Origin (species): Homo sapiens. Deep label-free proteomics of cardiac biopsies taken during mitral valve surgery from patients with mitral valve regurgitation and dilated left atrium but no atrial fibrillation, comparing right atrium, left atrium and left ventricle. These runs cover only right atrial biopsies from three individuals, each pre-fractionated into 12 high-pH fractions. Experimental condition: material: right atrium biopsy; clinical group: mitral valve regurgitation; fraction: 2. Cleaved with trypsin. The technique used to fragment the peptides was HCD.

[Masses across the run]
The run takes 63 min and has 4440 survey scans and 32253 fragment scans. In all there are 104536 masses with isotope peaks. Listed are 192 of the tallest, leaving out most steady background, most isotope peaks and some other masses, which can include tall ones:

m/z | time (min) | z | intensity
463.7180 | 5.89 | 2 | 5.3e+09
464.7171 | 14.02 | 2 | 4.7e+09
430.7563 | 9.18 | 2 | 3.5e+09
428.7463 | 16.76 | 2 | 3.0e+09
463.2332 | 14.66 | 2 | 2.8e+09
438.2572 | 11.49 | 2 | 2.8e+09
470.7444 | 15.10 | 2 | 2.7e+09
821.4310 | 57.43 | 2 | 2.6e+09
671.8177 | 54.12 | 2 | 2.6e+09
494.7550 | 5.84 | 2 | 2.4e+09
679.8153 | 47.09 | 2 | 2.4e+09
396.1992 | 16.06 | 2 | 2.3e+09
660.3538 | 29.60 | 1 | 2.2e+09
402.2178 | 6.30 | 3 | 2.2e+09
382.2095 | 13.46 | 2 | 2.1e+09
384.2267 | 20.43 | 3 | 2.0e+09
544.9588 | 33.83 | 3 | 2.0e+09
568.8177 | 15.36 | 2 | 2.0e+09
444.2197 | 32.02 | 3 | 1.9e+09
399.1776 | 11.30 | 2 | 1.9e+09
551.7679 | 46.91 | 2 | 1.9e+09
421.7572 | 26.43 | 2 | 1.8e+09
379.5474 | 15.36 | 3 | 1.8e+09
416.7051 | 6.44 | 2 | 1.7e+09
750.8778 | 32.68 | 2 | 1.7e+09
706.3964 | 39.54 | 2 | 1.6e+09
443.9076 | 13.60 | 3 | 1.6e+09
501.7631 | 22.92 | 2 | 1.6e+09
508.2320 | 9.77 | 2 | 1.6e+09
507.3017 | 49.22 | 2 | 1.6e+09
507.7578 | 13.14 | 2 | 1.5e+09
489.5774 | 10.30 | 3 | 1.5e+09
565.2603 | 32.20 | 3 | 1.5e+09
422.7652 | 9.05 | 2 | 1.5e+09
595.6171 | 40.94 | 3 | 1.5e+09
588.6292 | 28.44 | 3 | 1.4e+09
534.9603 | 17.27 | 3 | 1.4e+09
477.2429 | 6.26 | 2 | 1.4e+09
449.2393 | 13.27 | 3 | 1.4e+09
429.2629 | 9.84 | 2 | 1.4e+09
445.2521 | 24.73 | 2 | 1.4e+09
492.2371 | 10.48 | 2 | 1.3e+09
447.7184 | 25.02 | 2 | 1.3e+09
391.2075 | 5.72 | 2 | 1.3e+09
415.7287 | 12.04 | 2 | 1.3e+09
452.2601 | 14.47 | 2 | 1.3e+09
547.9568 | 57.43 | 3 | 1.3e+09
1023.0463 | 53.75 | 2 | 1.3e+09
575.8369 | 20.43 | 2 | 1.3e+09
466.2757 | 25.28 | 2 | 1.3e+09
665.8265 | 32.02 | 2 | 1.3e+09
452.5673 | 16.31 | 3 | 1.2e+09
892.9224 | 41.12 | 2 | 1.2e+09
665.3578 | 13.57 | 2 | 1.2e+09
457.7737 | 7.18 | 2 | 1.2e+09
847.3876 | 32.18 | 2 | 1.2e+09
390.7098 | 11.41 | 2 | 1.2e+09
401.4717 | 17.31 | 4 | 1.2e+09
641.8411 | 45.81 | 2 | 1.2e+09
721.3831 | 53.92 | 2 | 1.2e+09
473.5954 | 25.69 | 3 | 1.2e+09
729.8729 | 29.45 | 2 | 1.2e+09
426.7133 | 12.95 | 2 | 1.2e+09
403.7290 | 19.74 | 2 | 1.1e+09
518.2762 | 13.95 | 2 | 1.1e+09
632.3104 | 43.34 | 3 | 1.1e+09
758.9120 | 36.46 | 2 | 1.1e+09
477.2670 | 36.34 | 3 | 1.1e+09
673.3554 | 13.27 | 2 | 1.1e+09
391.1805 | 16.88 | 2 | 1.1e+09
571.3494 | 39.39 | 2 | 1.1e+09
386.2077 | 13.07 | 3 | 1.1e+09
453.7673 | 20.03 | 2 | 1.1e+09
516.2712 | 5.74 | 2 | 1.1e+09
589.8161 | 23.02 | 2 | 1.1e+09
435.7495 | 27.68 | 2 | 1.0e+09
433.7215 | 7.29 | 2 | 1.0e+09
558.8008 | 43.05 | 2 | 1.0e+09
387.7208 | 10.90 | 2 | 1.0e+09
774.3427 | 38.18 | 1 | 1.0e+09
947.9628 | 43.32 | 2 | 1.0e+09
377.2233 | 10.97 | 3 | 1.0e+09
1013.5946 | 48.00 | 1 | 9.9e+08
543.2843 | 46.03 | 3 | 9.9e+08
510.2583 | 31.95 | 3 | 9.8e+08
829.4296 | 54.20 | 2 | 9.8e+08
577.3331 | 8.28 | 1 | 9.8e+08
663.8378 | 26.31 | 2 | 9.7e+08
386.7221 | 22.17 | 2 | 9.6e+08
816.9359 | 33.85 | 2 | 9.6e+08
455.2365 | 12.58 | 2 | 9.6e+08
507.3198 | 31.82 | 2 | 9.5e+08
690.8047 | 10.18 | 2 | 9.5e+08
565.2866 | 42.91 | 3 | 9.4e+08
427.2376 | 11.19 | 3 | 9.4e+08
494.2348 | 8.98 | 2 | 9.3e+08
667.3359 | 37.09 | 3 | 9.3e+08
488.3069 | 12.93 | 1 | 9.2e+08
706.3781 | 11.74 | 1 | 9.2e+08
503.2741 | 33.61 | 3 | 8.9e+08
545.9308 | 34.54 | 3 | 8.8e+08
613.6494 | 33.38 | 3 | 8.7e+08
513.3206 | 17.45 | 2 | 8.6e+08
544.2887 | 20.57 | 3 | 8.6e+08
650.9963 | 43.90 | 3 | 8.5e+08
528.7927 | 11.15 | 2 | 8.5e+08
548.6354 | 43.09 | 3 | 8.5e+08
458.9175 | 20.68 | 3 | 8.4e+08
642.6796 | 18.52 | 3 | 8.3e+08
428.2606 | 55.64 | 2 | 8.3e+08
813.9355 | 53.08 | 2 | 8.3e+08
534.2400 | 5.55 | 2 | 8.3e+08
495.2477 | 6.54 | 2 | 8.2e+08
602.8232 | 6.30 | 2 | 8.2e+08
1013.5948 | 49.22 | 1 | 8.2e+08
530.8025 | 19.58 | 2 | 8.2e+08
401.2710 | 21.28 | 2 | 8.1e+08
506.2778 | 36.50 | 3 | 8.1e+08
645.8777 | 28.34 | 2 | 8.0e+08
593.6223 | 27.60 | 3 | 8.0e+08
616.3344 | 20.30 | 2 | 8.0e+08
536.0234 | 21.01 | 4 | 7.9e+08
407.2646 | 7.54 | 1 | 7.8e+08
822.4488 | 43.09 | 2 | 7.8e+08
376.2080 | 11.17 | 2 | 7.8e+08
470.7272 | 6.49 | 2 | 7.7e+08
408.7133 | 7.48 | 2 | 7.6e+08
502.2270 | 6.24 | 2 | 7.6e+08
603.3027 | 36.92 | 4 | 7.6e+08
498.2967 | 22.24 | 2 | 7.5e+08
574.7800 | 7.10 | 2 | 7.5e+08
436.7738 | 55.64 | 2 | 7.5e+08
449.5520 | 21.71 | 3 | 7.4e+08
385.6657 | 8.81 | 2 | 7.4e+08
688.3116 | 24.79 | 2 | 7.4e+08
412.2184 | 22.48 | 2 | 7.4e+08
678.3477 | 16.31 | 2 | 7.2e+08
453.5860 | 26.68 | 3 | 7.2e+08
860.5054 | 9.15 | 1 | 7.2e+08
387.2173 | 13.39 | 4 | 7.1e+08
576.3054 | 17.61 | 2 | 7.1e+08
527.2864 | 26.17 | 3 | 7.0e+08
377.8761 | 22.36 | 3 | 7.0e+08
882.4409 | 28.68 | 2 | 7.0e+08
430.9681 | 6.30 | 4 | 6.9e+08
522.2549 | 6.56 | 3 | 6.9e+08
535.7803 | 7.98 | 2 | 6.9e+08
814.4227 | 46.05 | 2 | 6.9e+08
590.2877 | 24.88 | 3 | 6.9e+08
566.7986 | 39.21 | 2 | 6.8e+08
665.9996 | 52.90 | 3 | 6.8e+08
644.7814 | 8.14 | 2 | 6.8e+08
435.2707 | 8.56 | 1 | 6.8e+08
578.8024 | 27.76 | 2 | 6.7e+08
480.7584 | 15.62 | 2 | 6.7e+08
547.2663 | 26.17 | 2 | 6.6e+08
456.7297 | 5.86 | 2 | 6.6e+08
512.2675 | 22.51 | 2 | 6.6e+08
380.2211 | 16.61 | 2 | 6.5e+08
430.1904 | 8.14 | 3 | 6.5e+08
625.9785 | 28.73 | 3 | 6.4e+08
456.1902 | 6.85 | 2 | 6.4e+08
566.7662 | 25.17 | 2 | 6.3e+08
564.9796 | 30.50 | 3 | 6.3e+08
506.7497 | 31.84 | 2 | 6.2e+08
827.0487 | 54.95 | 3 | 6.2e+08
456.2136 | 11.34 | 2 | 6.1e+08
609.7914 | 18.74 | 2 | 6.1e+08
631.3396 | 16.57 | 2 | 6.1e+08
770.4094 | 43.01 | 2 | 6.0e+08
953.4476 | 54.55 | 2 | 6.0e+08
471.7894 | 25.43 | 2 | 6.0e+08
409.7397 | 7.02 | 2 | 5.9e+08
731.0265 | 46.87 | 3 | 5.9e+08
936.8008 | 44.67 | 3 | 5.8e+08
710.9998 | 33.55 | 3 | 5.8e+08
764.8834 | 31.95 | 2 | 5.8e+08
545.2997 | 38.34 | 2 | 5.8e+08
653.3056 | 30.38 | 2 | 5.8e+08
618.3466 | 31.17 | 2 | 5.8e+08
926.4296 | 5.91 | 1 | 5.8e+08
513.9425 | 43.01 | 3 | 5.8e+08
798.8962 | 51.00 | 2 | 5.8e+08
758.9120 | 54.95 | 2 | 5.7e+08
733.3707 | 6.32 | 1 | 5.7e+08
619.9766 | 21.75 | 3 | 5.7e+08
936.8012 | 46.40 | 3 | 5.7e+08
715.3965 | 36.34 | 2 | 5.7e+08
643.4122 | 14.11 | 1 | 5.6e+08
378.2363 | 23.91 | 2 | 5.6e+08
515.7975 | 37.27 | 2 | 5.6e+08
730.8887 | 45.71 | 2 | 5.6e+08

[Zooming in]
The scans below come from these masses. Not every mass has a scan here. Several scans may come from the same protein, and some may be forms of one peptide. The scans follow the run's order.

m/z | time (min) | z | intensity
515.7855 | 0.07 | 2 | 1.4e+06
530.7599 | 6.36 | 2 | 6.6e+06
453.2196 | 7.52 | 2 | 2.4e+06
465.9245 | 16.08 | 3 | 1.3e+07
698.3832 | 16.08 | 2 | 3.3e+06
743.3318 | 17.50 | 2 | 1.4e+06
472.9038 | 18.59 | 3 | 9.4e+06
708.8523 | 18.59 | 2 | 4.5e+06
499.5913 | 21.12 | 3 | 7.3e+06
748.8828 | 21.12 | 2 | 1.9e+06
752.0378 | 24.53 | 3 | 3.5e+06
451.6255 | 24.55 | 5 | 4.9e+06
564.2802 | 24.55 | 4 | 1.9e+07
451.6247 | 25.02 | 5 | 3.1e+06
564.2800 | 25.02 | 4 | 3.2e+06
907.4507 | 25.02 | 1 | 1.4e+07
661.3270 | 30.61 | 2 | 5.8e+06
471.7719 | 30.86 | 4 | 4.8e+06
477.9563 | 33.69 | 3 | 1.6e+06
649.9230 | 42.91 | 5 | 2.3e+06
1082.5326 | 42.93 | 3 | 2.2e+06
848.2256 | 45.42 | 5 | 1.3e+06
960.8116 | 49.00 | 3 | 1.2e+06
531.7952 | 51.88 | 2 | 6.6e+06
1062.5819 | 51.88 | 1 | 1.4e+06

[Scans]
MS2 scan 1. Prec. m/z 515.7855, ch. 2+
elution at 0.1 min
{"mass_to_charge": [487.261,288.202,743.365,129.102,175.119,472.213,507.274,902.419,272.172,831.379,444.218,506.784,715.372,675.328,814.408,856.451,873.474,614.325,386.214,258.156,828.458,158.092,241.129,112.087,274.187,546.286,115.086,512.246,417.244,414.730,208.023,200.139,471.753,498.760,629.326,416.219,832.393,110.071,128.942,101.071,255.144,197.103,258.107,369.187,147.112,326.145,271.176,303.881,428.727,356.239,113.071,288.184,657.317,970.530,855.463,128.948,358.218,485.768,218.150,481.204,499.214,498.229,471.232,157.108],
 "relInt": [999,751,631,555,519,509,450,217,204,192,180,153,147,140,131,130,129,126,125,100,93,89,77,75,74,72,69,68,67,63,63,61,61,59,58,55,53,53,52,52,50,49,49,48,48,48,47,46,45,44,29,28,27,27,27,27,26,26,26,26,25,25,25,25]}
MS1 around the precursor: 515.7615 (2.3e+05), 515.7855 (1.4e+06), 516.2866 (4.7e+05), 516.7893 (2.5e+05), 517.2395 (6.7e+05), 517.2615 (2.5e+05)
Peptide call: AKREEELR (99%)
Protein: Eukaryotic translation initiation factor 3 subunit A (EIF3A, Q14152)
Fragment assignments:
  288.20 y2+
  743.37 b6+
  175.12 y1+
  507.27 parent-NH3++
  506.78 parent-H2O++
  715.37 a6+
  675.33 y5+
  814.41 y6-NH3+
  856.45 b7+
  614.33 b5+
  828.46 a7+
  158.09 y1-NH3+
  112.09 immonium R-NH3
  546.29 y4+
  417.24 y3+
  200.14 b2+
  471.75 y7-NH3++
  416.22 y6++
  271.18 y2-NH3+
  428.73 b7++
  356.24 b3+
  657.32 y5-H2O+
  157.11 y1-H2O+

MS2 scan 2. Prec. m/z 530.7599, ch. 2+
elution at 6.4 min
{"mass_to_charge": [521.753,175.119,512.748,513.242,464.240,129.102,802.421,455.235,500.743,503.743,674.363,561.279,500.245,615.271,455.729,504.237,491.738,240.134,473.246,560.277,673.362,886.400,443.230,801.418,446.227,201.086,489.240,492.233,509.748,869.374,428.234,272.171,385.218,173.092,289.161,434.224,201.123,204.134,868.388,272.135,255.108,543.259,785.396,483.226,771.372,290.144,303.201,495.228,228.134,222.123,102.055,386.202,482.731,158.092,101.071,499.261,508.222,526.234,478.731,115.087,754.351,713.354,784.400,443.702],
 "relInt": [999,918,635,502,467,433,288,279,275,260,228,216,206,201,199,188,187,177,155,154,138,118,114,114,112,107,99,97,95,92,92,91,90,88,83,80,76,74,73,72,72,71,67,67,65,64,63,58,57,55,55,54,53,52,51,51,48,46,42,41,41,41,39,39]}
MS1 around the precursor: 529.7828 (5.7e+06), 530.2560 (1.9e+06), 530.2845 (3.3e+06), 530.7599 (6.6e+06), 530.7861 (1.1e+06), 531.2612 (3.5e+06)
Peptide call: DLRDDRDR (95%)
Protein: Eukaryotic translation initiation factor 3 subunit A (EIF3A, Q14152)
Fragment assignments:
  521.75 parent-H2O++
  175.12 y1+
  464.24 y7-H2O++
  500.25 b4+
  615.27 b5+
  473.25 y7++
  886.40 b7+
  869.37 b7-NH3+
  428.23 y3-H2O+
  385.22 b3+
  201.12 a2+
  868.39 b7-H2O+
  272.14 y2-H2O+
  543.26 y4-H2O+
  771.37 b6+
  290.14 y2+
  158.09 y1-NH3+
  754.35 b6-NH3+
  443.70 b7++
Probable second peptide in the scan: EKQLAAENR/2 at m/z 529.78, with y2+ 289.16, b3+ 386.20, y4+ 489.24, y5+ 560.28, y6+ 673.36, y7+ 801.42

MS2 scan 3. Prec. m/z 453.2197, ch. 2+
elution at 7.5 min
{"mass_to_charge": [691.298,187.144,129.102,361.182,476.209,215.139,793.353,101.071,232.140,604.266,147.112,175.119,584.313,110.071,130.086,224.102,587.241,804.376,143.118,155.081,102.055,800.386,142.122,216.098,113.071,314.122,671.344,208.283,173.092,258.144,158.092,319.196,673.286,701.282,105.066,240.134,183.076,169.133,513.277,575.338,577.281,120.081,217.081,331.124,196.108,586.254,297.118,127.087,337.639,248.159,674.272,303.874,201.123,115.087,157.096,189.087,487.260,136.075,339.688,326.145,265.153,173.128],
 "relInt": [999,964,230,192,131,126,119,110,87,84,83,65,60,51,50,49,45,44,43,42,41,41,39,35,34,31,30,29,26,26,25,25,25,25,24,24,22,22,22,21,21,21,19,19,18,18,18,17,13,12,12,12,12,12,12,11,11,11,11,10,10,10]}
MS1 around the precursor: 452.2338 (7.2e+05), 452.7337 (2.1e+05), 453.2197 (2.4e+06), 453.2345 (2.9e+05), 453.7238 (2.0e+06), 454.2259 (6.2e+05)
Peptide call: TLSQDEGR (99%)
Protein: Pleckstrin homology domain-containing family A member 5 (PLEKHA5, Q9HAU0)
Fragment assignments:
  691.30 y6+
  187.14 a2+
  361.18 y3+
  476.21 y4+
  215.14 b2+
  101.07 immonium Q
  232.14 y2+
  604.27 y5+
  175.12 y1+
  587.24 y5-NH3+
  804.38 y7+
  102.06 immonium E
  216.10 internal SQ
  158.09 y1-NH3+
  673.29 y6-H2O+
  331.12 internal SQD
  586.25 y5-H2O+
  337.64 y6-NH3++
  674.27 y6-NH3+
  201.12 internal LS
  173.13 internal LS-CO

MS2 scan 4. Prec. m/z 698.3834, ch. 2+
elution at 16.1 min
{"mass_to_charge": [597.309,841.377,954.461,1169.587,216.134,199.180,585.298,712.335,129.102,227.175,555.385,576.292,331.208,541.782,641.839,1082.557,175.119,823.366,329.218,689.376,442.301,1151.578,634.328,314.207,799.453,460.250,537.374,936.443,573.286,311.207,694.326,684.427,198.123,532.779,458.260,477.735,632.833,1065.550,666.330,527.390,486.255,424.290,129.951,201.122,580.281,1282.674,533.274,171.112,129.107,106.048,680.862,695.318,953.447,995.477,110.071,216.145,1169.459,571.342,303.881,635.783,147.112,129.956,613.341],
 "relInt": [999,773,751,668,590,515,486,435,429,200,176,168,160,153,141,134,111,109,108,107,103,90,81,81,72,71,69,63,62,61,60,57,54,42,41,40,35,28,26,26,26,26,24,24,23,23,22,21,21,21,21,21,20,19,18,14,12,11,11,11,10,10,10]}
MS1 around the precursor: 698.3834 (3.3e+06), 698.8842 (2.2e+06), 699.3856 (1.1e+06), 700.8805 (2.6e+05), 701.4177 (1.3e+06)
Peptide call: IISKIEN(+0.98)HEGVR (99%)
Protein: Pyruvate kinase PKM (PKM, P14618)
Fragment assignments:
  597.31 y5+
  841.38 y7+
  954.46 y8+
  1169.59 y10+
  216.13 internal SK
  199.18 a2+
  585.30 y10++
  712.34 y6+
  227.18 b2+
  555.39 b5+
  576.29 y10-H2O++
  331.21 y3+
  541.78 y9++
  641.84 y11++
  1082.56 y9+
  175.12 y1+
  823.37 y7-H2O+
  329.22 internal ISK
  689.38 parent-H2O++
  442.30 b4+
  1151.58 y10-H2O+
  314.21 b3+
  799.45 b7+
  460.25 y4+
  537.37 b5-H2O+
  936.44 y8-H2O+
  311.21 internal ISK-H2O
  694.33 y6-H2O+
  684.43 b6+
  198.12 internal SK-H2O
  532.78 y9-H2O++
  458.26 internal SKIE
  477.74 y8++
  632.83 y11-H2O++
  1065.55 b9+
  527.39 a5+
  486.26 internal KIEN(+0.98)
  424.29 b4-H2O+
  201.12 internal IS
  580.28 y5-NH3+
  1282.67 y11+
  110.07 immonium H

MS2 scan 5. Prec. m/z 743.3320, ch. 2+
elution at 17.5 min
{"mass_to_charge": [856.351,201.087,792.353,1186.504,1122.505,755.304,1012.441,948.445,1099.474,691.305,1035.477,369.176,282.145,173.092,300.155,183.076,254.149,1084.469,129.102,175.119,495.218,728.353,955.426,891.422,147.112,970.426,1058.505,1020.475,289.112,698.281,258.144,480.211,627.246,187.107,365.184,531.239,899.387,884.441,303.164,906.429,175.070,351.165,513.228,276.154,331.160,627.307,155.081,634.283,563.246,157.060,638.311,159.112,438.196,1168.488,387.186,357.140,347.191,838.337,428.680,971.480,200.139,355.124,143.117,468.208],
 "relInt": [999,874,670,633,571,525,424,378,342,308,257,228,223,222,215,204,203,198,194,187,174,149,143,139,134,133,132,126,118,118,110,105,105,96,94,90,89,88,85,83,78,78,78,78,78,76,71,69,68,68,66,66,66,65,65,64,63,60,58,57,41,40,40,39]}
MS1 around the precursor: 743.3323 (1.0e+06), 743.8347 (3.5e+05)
Peptide call: SSNLNANM(+15.99)YQAEK (90%)
Protein: Isoform 6 of Titin (TTN, Q8WZ42-6)
Fragment assignments:
  691.31 y12-NH3++
  1084.47 y9+
  129.10 y1-H2O+
  147.11 y1+
  970.43 y8+
  1020.48 y9-CH4SO+
  289.11 b3+
  258.14 y2-H2O+
  899.39 y7+
  906.43 y8-CH4SO+
  175.07 b2+
  276.15 y2+
  157.06 b2-H2O+
  638.31 y5+
  347.19 y3+

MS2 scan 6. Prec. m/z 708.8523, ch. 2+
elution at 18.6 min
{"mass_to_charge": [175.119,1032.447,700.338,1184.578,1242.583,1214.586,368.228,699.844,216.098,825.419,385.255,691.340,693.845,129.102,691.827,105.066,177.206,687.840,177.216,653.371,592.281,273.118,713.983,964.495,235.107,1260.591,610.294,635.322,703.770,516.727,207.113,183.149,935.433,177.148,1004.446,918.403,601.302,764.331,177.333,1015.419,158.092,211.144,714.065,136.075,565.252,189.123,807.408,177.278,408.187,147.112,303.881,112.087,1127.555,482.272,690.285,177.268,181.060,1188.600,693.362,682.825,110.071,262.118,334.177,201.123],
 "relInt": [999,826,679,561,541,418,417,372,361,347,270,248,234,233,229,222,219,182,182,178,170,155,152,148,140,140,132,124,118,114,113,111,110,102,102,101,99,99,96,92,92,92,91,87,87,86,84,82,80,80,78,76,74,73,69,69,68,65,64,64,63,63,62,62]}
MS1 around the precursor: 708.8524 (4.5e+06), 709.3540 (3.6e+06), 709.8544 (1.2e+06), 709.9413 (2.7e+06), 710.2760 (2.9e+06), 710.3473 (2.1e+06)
Peptide call: SQGYRDGPGNPLR (99%)
Protein: Ubiquitin carboxyl-terminal hydrolase 7 (USP7, Q93009)
Fragment assignments:
  175.12 y1+
  1032.45 b10+
  700.34 parent-NH3++
  1184.58 y11-NH3+
  1242.58 b12+
  1214.59 a12+
  368.23 y3-NH3+
  699.84 parent-H2O++
  216.10 b2+
  825.42 y8+
  385.26 y3+
  653.37 y6+
  592.28 b5+
  273.12 b3+
  964.50 y9-NH3+
  516.73 b10++
  183.15 internal PL-CO
  1004.45 a10+
  918.40 b9+
  601.30 y11++
  764.33 b7+
  1015.42 b10-NH3+
  158.09 y1-NH3+
  211.14 internal PL
  136.08 immonium Y
  565.25 b11++
  807.41 y8-H2O+
  112.09 immonium R-NH3
  1127.56 y10-NH3+
  482.27 y4-NH3+
  690.29 b6-NH3+
  693.36 y7-NH3+

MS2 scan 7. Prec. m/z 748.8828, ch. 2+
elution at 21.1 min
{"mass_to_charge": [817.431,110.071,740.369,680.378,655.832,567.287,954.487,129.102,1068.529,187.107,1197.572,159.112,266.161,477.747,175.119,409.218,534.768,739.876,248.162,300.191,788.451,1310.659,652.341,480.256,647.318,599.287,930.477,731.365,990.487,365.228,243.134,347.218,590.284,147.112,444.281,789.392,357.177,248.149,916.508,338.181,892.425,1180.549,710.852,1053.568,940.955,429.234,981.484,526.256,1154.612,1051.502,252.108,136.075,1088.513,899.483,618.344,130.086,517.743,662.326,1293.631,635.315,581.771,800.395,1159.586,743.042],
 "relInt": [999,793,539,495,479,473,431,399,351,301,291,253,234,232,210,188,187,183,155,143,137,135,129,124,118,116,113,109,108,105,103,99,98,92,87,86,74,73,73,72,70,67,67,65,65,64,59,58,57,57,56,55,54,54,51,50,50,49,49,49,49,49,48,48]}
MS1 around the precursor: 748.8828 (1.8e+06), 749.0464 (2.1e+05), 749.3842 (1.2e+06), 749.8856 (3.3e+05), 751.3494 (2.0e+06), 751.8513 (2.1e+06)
Peptide call: SVLENHHLSAAYR (99%)
Protein: Dual specificity calcium/calmodulin-dependent 3',5'-cyclic nucleotide phosphodiesterase 1C (PDE1C, Q14123)
Fragment assignments:
  817.43 y7+
  110.07 immonium H
  740.37 parent-NH3++
  655.83 y11++
  567.29 y5+
  954.49 y8+
  1068.53 y9+
  187.11 b2+
  1197.57 y10+
  159.11 a2+
  477.75 y8++
  175.12 y1+
  409.22 y3+
  534.77 y9++
  739.88 parent-H2O++
  300.19 b3+
  1310.66 y11+
  480.26 y4+
  647.32 y11-NH3++
  599.29 y10++
  930.48 b8+
  243.13 internal LE
  590.28 y10-H2O++
  357.18 internal LEN
  338.18 y2+
  1180.55 y10-NH3+
  429.23 b4+
  1051.50 y9-NH3+
  252.11 internal NH
  136.08 immonium Y
  662.33 b6-H2O+
  1293.63 y11-NH3+
  1159.59 b11+

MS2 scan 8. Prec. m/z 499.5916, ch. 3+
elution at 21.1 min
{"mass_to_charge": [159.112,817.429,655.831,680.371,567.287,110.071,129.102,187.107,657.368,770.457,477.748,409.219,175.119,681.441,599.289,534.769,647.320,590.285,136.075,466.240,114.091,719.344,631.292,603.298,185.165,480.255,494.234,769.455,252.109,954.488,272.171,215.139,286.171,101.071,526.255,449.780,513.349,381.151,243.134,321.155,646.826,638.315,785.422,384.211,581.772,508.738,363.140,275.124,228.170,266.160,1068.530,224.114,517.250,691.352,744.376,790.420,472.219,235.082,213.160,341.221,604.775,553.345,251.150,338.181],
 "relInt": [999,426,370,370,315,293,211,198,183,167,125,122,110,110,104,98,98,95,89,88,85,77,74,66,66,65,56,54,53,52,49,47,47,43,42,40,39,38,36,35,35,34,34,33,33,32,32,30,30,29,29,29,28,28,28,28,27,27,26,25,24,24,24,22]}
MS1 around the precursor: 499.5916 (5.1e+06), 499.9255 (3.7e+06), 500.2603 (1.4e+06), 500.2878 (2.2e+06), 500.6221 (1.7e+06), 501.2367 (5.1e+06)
The same neutral mass as scan 7, at another charge and at about the same time. Recurring here: that scan's y5+, y7+, y8+, y8++, y9+, y9++, y10++ and y11++.
Peptide call: SVLENHHLSAAYR (99%)
Protein: Dual specificity calcium/calmodulin-dependent 3',5'-cyclic nucleotide phosphodiesterase 1C (PDE1C, Q14123)
Fragment assignments:
  159.11 a2+
  817.43 y7+
  655.83 y11++
  680.37 y6+
  567.29 y5+
  110.07 immonium H
  187.11 b2+
  477.75 y8++
  409.22 y3+
  175.12 y1+
  599.29 y10++
  534.77 y9++
  647.32 y11-NH3++
  590.29 y10-H2O++
  136.08 immonium Y
  185.17 internal VL-CO
  480.26 y4+
  494.23 internal LENH
  252.11 internal NH
  954.49 y8+
  215.14 internal LE-CO
  381.15 internal ENH
  243.13 internal LE
  321.16 y2-NH3+
  646.83 y11-H2O++
  363.14 internal ENH-H2O
  275.12 internal HH
  1068.53 y9+
  224.11 internal NH-CO
  213.16 internal VL
  251.15 internal HL
  338.18 y2+

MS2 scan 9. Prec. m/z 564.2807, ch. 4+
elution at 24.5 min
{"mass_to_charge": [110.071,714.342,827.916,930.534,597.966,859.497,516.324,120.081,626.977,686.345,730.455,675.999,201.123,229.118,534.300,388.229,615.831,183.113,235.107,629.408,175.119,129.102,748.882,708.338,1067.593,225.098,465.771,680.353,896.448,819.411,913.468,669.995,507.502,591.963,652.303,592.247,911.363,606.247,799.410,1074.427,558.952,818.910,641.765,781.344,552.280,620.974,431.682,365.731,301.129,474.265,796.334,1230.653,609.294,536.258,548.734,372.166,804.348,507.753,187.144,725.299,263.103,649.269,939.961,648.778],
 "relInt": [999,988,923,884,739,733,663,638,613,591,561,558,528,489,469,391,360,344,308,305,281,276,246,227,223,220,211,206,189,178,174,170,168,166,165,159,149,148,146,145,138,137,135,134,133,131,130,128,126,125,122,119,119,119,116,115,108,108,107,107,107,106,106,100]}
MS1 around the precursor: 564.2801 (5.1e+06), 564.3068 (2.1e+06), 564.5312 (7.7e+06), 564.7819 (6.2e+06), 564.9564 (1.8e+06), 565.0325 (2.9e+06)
Peptide call: LN(+0.98)FSHGTHEYHAETIKNVR (98%)
Protein: Pyruvate kinase PKM (PKM, P14618)
Fragment assignments:
  110.07 immonium H
  714.34 y18+++
  827.92 y14++
  930.53 y8+
  597.97 y15+++
  859.50 y7+
  516.32 y4+
  120.08 immonium F
  626.98 y16+++
  730.46 y6+
  676.00 y17+++
  201.12 a2+
  229.12 b2+
  534.30 y9++
  388.23 y3+
  615.83 y10++
  235.11 internal FS
  629.41 y5+
  175.12 y1+
  748.88 y12++
  1067.59 y9+
  225.10 internal SH
  465.77 y8++
  680.35 y11++
  896.45 y15++
  819.41 y14-H2O++ 13C
  799.41 y13++
  818.91 y14-H2O++
  552.28 y14+++
  365.73 y6++
  301.13 internal YH
  1230.65 y10+
  372.17 internal FSH
  804.35 b14-H2O++
  263.10 internal N(+0.98)F
  939.96 y16++

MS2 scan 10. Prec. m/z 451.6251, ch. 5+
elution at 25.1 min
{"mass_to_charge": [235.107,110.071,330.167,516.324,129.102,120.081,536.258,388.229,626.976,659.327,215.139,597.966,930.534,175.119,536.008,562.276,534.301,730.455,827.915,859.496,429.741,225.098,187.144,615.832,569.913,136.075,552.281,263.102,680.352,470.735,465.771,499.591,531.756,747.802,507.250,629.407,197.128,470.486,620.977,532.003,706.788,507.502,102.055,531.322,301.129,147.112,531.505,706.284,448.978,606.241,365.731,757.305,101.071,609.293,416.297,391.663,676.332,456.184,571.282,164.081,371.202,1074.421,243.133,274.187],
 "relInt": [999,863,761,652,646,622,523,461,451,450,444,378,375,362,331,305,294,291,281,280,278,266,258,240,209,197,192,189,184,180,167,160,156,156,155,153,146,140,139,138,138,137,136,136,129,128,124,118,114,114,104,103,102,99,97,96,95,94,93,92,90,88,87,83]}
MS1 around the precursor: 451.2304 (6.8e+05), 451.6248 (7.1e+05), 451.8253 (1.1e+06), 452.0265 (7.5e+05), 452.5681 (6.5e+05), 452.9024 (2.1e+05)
The same neutral mass as scan 9, at another charge. The peaks in common include that scan's y8++, y9++, y10++, y11++, y14++, y14+++, y15+++ and y16+++.
Peptide call: LN(+0.98)FSHGTHEYHAETIKNVR (95%)
Protein: Pyruvate kinase PKM (PKM, P14618)
Fragment assignments:
  235.11 internal FS
  110.07 immonium H
  516.32 y4+
  120.08 immonium F
  388.23 y3+
  626.98 y16+++
  215.14 internal TI
  597.97 y15+++
  930.53 y8+
  175.12 y1+
  534.30 y9++
  730.46 y6+
  827.92 y14++
  859.50 y7+
  225.10 internal SH
  187.14 internal TI-CO
  615.83 y10++
  136.08 immonium Y
  552.28 y14+++
  263.10 internal N(+0.98)F
  680.35 y11++
  465.77 y8++
  499.59 y12+++
  629.41 y5+
  197.13 internal TI-H2O
  102.06 immonium E
  301.13 internal YH
  365.73 y6++
  371.20 y3-NH3+
  274.19 y2+

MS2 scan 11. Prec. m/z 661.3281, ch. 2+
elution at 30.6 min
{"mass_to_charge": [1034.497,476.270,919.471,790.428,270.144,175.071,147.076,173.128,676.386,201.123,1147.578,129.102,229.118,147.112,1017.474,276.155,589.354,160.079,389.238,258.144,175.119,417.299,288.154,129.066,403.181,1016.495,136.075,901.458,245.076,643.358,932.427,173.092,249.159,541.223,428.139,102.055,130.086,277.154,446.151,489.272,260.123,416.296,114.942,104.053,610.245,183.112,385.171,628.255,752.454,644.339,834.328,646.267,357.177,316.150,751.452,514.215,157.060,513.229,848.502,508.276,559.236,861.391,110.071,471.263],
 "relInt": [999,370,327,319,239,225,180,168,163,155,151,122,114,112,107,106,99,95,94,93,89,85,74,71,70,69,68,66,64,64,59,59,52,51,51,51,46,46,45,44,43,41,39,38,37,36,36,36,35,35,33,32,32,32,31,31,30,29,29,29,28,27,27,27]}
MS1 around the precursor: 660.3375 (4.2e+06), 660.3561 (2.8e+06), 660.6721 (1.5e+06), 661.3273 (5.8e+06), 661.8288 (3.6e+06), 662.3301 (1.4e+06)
Peptide call: SSIDENSISLEK (99%)
Protein: Isoform 6 of Titin (TTN, Q8WZ42-6)
Fragment assignments:
  1034.50 y9+
  476.27 y4+
  919.47 y8+
  790.43 y7+
  270.14 b3-H2O+
  175.07 b2+
  147.08 a2+
  173.13 internal SI-CO
  676.39 y6+
  201.12 internal SI
  1147.58 y10+
  129.10 y1-H2O+
  229.12 internal ID
  147.11 y1+
  1017.47 y9-NH3+
  276.16 y2+
  589.35 y5+
  389.24 y3+
  258.14 y2-H2O+
  288.15 b3+
  403.18 b4+
  1016.50 y9-H2O+
  901.46 y8-H2O+
  245.08 internal DE
  102.06 immonium E
  130.09 y1-NH3+
  446.15 internal DENS
  183.11 internal SI-H2O
  385.17 b4-H2O+
  628.26 b6-H2O+
  646.27 b6+
  316.15 internal SID
  514.22 b5-H2O+
  157.06 b2-H2O+

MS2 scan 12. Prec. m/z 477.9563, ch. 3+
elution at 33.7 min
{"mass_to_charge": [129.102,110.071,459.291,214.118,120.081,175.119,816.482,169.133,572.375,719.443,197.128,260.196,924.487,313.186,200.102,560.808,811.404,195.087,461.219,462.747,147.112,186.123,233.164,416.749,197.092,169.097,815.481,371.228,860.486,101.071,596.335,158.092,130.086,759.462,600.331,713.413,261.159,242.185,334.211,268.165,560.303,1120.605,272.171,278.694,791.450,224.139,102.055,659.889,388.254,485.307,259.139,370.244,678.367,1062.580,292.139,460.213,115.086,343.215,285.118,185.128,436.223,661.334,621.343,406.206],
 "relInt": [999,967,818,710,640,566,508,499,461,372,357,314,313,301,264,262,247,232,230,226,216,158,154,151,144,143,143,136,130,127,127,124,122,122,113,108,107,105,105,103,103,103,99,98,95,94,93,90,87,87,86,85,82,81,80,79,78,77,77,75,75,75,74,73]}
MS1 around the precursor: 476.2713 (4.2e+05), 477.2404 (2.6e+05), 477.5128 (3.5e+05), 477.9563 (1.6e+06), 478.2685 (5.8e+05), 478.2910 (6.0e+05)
Peptide call: LKKDVEFLAQLK (99%)
Protein: Phosphatidylinositol 5-phosphate 4-kinase type-2 alpha (PIP4K2A, P48426)
Fragment assignments:
  129.10 y1-H2O+
  459.29 y4+
  120.08 immonium F
  572.38 y5+
  719.44 y6+
  260.20 y2+
  313.19 internal LAQ
  147.11 y1+
  371.23 y3-NH3+
  860.49 b7+
  101.07 immonium Q
  130.09 y1-NH3+
  713.41 b6+
  242.19 b2+
  102.06 immonium E
  659.89 y11++
  388.25 y3+
  485.31 b4+
  370.24 y3-H2O+
  1062.58 y9+

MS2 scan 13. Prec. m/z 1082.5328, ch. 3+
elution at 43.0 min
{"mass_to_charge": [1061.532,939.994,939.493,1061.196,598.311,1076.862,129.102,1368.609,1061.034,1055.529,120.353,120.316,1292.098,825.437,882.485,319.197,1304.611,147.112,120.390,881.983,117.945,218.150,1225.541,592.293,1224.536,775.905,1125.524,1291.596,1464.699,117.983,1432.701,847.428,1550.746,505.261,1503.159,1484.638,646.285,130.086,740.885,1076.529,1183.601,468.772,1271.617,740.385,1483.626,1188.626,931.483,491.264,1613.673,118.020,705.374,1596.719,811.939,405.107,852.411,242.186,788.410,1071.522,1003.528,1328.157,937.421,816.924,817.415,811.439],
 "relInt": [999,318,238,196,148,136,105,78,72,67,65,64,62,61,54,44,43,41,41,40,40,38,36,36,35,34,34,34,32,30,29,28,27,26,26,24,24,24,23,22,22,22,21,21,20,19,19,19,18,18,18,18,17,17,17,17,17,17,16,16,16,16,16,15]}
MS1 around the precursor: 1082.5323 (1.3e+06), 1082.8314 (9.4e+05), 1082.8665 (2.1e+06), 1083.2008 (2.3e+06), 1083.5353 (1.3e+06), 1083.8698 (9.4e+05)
Peptide call: KPRPTRAEGSDVANAVLDGADC(+57.02)IM(+15.99)LSGETAK (99%)
Protein: Pyruvate kinase PKM (PKM, P14618)
Fragment assignments:
  1061.53 y10-CH4SO+
  939.99 b18++ 13C
  939.49 b18++
  1061.20 parent-CH4SO+++
  598.31 b11++
  1076.86 parent-NH3+++
  129.10 y1-H2O+
  1368.61 y13+
  1061.03 b21++
  825.44 b16++
  882.49 b17++ 13C
  319.20 y3+
  1304.61 y13-CH4SO+
  147.11 y1+
  881.98 b17++
  218.15 y2+
  592.29 y6+
  775.91 b15++
  1125.52 y10+
  1550.75 y30-NH3++
  505.26 y5+
  1484.64 y14+ 13C
  130.09 y1-NH3+
  740.89 b14++ 13C
  1076.53 parent-H2O+++
  468.77 b8++
  740.39 b14++
  1483.63 y14+
  705.37 y7+
  1596.72 y15+
  852.41 y8+
  788.41 y8-CH4SO+
  1003.53 b20++
  816.92 b16-NH3++

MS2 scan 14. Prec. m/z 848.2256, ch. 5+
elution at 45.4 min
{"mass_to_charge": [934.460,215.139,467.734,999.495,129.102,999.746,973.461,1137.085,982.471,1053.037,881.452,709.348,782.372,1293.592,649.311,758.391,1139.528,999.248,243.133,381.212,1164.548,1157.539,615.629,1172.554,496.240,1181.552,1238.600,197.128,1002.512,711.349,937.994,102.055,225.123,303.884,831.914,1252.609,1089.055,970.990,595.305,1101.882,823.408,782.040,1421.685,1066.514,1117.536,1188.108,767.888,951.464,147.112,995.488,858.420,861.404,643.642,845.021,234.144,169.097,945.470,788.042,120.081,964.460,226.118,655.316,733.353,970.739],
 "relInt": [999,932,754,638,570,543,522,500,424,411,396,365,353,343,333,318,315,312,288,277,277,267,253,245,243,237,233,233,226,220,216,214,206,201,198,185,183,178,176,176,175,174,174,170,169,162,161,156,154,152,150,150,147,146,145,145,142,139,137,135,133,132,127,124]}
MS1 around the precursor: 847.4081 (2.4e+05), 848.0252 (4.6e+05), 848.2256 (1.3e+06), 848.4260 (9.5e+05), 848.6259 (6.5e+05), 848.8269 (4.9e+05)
Peptide call: ELDTAIRENDVKPDHETPATEIVQLKETEPQNVDFSK picked at isotope +1 (99%)
Protein: Pleckstrin homology domain-containing family A member 5 (PLEKHA5, Q9HAU0)
Fragment assignments:
  934.46 y8+
  215.14 a2+
  467.73 y8++
  129.10 y1-H2O+
  973.46 b17-H2O++
  1137.09 y20++
  982.47 b17++
  1053.04 y18++
  881.45 y15++
  709.35 y6+
  1293.59 y11+
  758.39 y20+++
  1139.53 b10-H2O+
  243.13 b2+
  381.21 y3+
  1164.55 y10+
  1157.54 b10+
  1172.55 b21-H2O++
  496.24 y4+
  1181.55 b21++
  1238.60 b11-H2O+
  1002.51 y17++
  711.35 y12++
  937.99 y16++
  102.06 a1+
  225.12 b2-H2O+
  831.91 y14++
  595.31 y5+
  823.41 y14-NH3++
  1421.69 y12+
  1066.51 b19++
  767.89 y13++
  951.46 y25+++
  147.11 y1+
  858.42 b15-H2O++
  234.14 y2+
  169.10 internal PA
  788.04 b21+++
  120.08 immonium F
  226.12 internal PQ
  655.32 b17+++

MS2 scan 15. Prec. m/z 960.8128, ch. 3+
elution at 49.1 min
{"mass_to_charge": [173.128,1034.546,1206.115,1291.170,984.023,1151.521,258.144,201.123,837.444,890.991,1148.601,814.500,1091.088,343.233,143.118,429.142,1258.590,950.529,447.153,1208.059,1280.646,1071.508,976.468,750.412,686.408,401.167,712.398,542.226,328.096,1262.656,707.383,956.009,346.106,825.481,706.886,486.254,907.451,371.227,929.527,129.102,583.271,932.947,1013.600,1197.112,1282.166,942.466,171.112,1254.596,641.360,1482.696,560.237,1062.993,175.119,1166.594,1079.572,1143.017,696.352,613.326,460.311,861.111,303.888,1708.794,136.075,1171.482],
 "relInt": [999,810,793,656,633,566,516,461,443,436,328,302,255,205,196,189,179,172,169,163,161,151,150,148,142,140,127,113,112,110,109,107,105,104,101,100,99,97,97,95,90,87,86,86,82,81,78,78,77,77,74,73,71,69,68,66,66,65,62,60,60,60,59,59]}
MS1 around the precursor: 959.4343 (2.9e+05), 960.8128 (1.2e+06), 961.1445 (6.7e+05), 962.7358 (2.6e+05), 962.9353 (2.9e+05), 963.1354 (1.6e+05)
Peptide call: no confident match

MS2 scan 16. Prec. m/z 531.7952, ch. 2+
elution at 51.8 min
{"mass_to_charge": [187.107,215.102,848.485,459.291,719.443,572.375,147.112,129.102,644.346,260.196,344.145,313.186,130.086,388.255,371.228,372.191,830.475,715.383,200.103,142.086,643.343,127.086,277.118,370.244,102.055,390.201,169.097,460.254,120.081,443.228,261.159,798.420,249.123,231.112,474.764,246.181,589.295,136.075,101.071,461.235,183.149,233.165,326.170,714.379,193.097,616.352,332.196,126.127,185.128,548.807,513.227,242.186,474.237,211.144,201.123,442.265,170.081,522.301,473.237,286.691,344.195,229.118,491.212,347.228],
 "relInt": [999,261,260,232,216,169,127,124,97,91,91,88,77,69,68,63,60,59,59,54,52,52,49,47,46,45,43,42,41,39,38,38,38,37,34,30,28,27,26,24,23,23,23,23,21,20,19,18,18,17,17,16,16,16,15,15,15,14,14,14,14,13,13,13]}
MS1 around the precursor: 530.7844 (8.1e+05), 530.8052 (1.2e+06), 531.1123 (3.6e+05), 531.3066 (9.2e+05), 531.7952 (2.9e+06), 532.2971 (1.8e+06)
Against scan 12, the neutral mass is about 369.27 Da lighter. The peaks in common include that scan's y1+, y2+, y3+, y4+, y5+ and y6+. Moved by the same mass: that scan's b6+ to 344.15 (b3+ here), b7+ to 491.21 (b4+ here).
Peptide call: DVEFLAQLK (99%)
Protein: Phosphatidylinositol 5-phosphate 4-kinase type-2 alpha (PIP4K2A, P48426) (or a close relative)
Fragment assignments:
  187.11 a2+
  215.10 b2+
  848.49 y7+
  459.29 y4+
  719.44 y6+
  572.38 y5+
  147.11 y1+
  129.10 y1-H2O+
  260.20 y2+
  344.15 b3+
  313.19 internal LAQ
  130.09 y1-NH3+
  388.26 y3+
  371.23 y3-NH3+
  372.19 internal EFL-H2O
  830.48 y7-H2O+
  200.10 internal AQ
  277.12 internal EF
  370.24 y3-H2O+
  102.06 immonium E
  390.20 internal EFL
  460.25 internal FLAQ
  120.08 immonium F
  261.16 internal FL
  249.12 internal EF-CO
  101.07 immonium Q
  461.24 internal EFLA
  233.17 internal FL-CO
  332.20 internal FLA
  185.13 internal LA
  242.19 y2-H2O+
  201.12 internal VE-CO
  442.27 y4-NH3+
  286.69 y5++
  229.12 internal VE
  491.21 b4+

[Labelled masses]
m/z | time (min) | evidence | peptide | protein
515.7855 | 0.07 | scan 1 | AKREEELR | EIF3A
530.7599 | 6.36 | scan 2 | DLRDDRDR | EIF3A
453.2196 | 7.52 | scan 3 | TLSQDEGR | PLEKHA5
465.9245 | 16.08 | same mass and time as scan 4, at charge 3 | IISKIEN(+0.98)HEGVR | PKM
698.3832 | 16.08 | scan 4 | IISKIEN(+0.98)HEGVR | PKM
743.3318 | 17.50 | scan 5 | SSNLNANM(+15.99)YQAEK | TTN
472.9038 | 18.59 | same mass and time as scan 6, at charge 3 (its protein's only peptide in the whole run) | SQGYRDGPGNPLR | USP7 (rests on one peptide)
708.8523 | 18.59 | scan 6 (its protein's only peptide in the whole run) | SQGYRDGPGNPLR | USP7 (rests on one peptide)
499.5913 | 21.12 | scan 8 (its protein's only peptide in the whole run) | SVLENHHLSAAYR | PDE1C (rests on one peptide)
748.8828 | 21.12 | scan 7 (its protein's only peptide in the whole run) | SVLENHHLSAAYR | PDE1C (rests on one peptide)
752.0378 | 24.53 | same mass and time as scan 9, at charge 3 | LN(+0.98)FSHGTHEYHAETIKNVR | PKM
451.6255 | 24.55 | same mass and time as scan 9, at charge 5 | LN(+0.98)FSHGTHEYHAETIKNVR | PKM
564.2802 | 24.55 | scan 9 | LN(+0.98)FSHGTHEYHAETIKNVR | PKM
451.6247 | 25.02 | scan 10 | LN(+0.98)FSHGTHEYHAETIKNVR | PKM
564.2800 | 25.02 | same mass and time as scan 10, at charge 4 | LN(+0.98)FSHGTHEYHAETIKNVR | PKM
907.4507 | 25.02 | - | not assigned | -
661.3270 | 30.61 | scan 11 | SSIDENSISLEK | TTN
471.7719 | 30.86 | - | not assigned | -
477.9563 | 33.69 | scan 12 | LKKDVEFLAQLK | PIP4K2A
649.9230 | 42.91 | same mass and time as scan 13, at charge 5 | KPRPTRAEGSDVANAVLDGADC(+57.02)IM(+15.99)LSGETAK | PKM
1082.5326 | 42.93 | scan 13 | KPRPTRAEGSDVANAVLDGADC(+57.02)IM(+15.99)LSGETAK | PKM
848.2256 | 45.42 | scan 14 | ELDTAIRENDVKPDHETPATEIVQLKETEPQNVDFSK picked at isotope +1 | PLEKHA5
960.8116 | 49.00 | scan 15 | not assigned | -
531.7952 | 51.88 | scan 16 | DVEFLAQLK | PIP4K2A (or a close relative)
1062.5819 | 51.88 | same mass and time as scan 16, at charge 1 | DVEFLAQLK | PIP4K2A (or a close relative)

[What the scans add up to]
- Scans 1 and 2: 2 peptides of Eukaryotic translation initiation factor 3 subunit A (EIF3A, Q14152). These scans cover residues 835-842 and 1288-1295 of its 1382 residues.
- Scans 3 and 14: 2 peptides of Pleckstrin homology domain-containing family A member 5 (PLEKHA5, Q9HAU0). These scans cover residues 615-622 and 958-994 of its 1116 residues.
- Scans 4, 9, 10 and 13: 3 peptides of Pyruvate kinase PKM (PKM, P14618). These scans cover residues 74-92, 267-278 and 337-367 of its 531 residues.
- Scans 5 and 11: 2 peptides of Isoform 6 of Titin (TTN, Q8WZ42-6). These scans cover residues 4504-4516 and 4691-4702 of its 5604 residues.
- Scans 12 and 16: 2 peptides of Phosphatidylinositol 5-phosphate 4-kinase type-2 alpha (PIP4K2A, P48426). These scans cover residues 259-270 of its 406 residues. 1 of the peptides could also come from a close relative.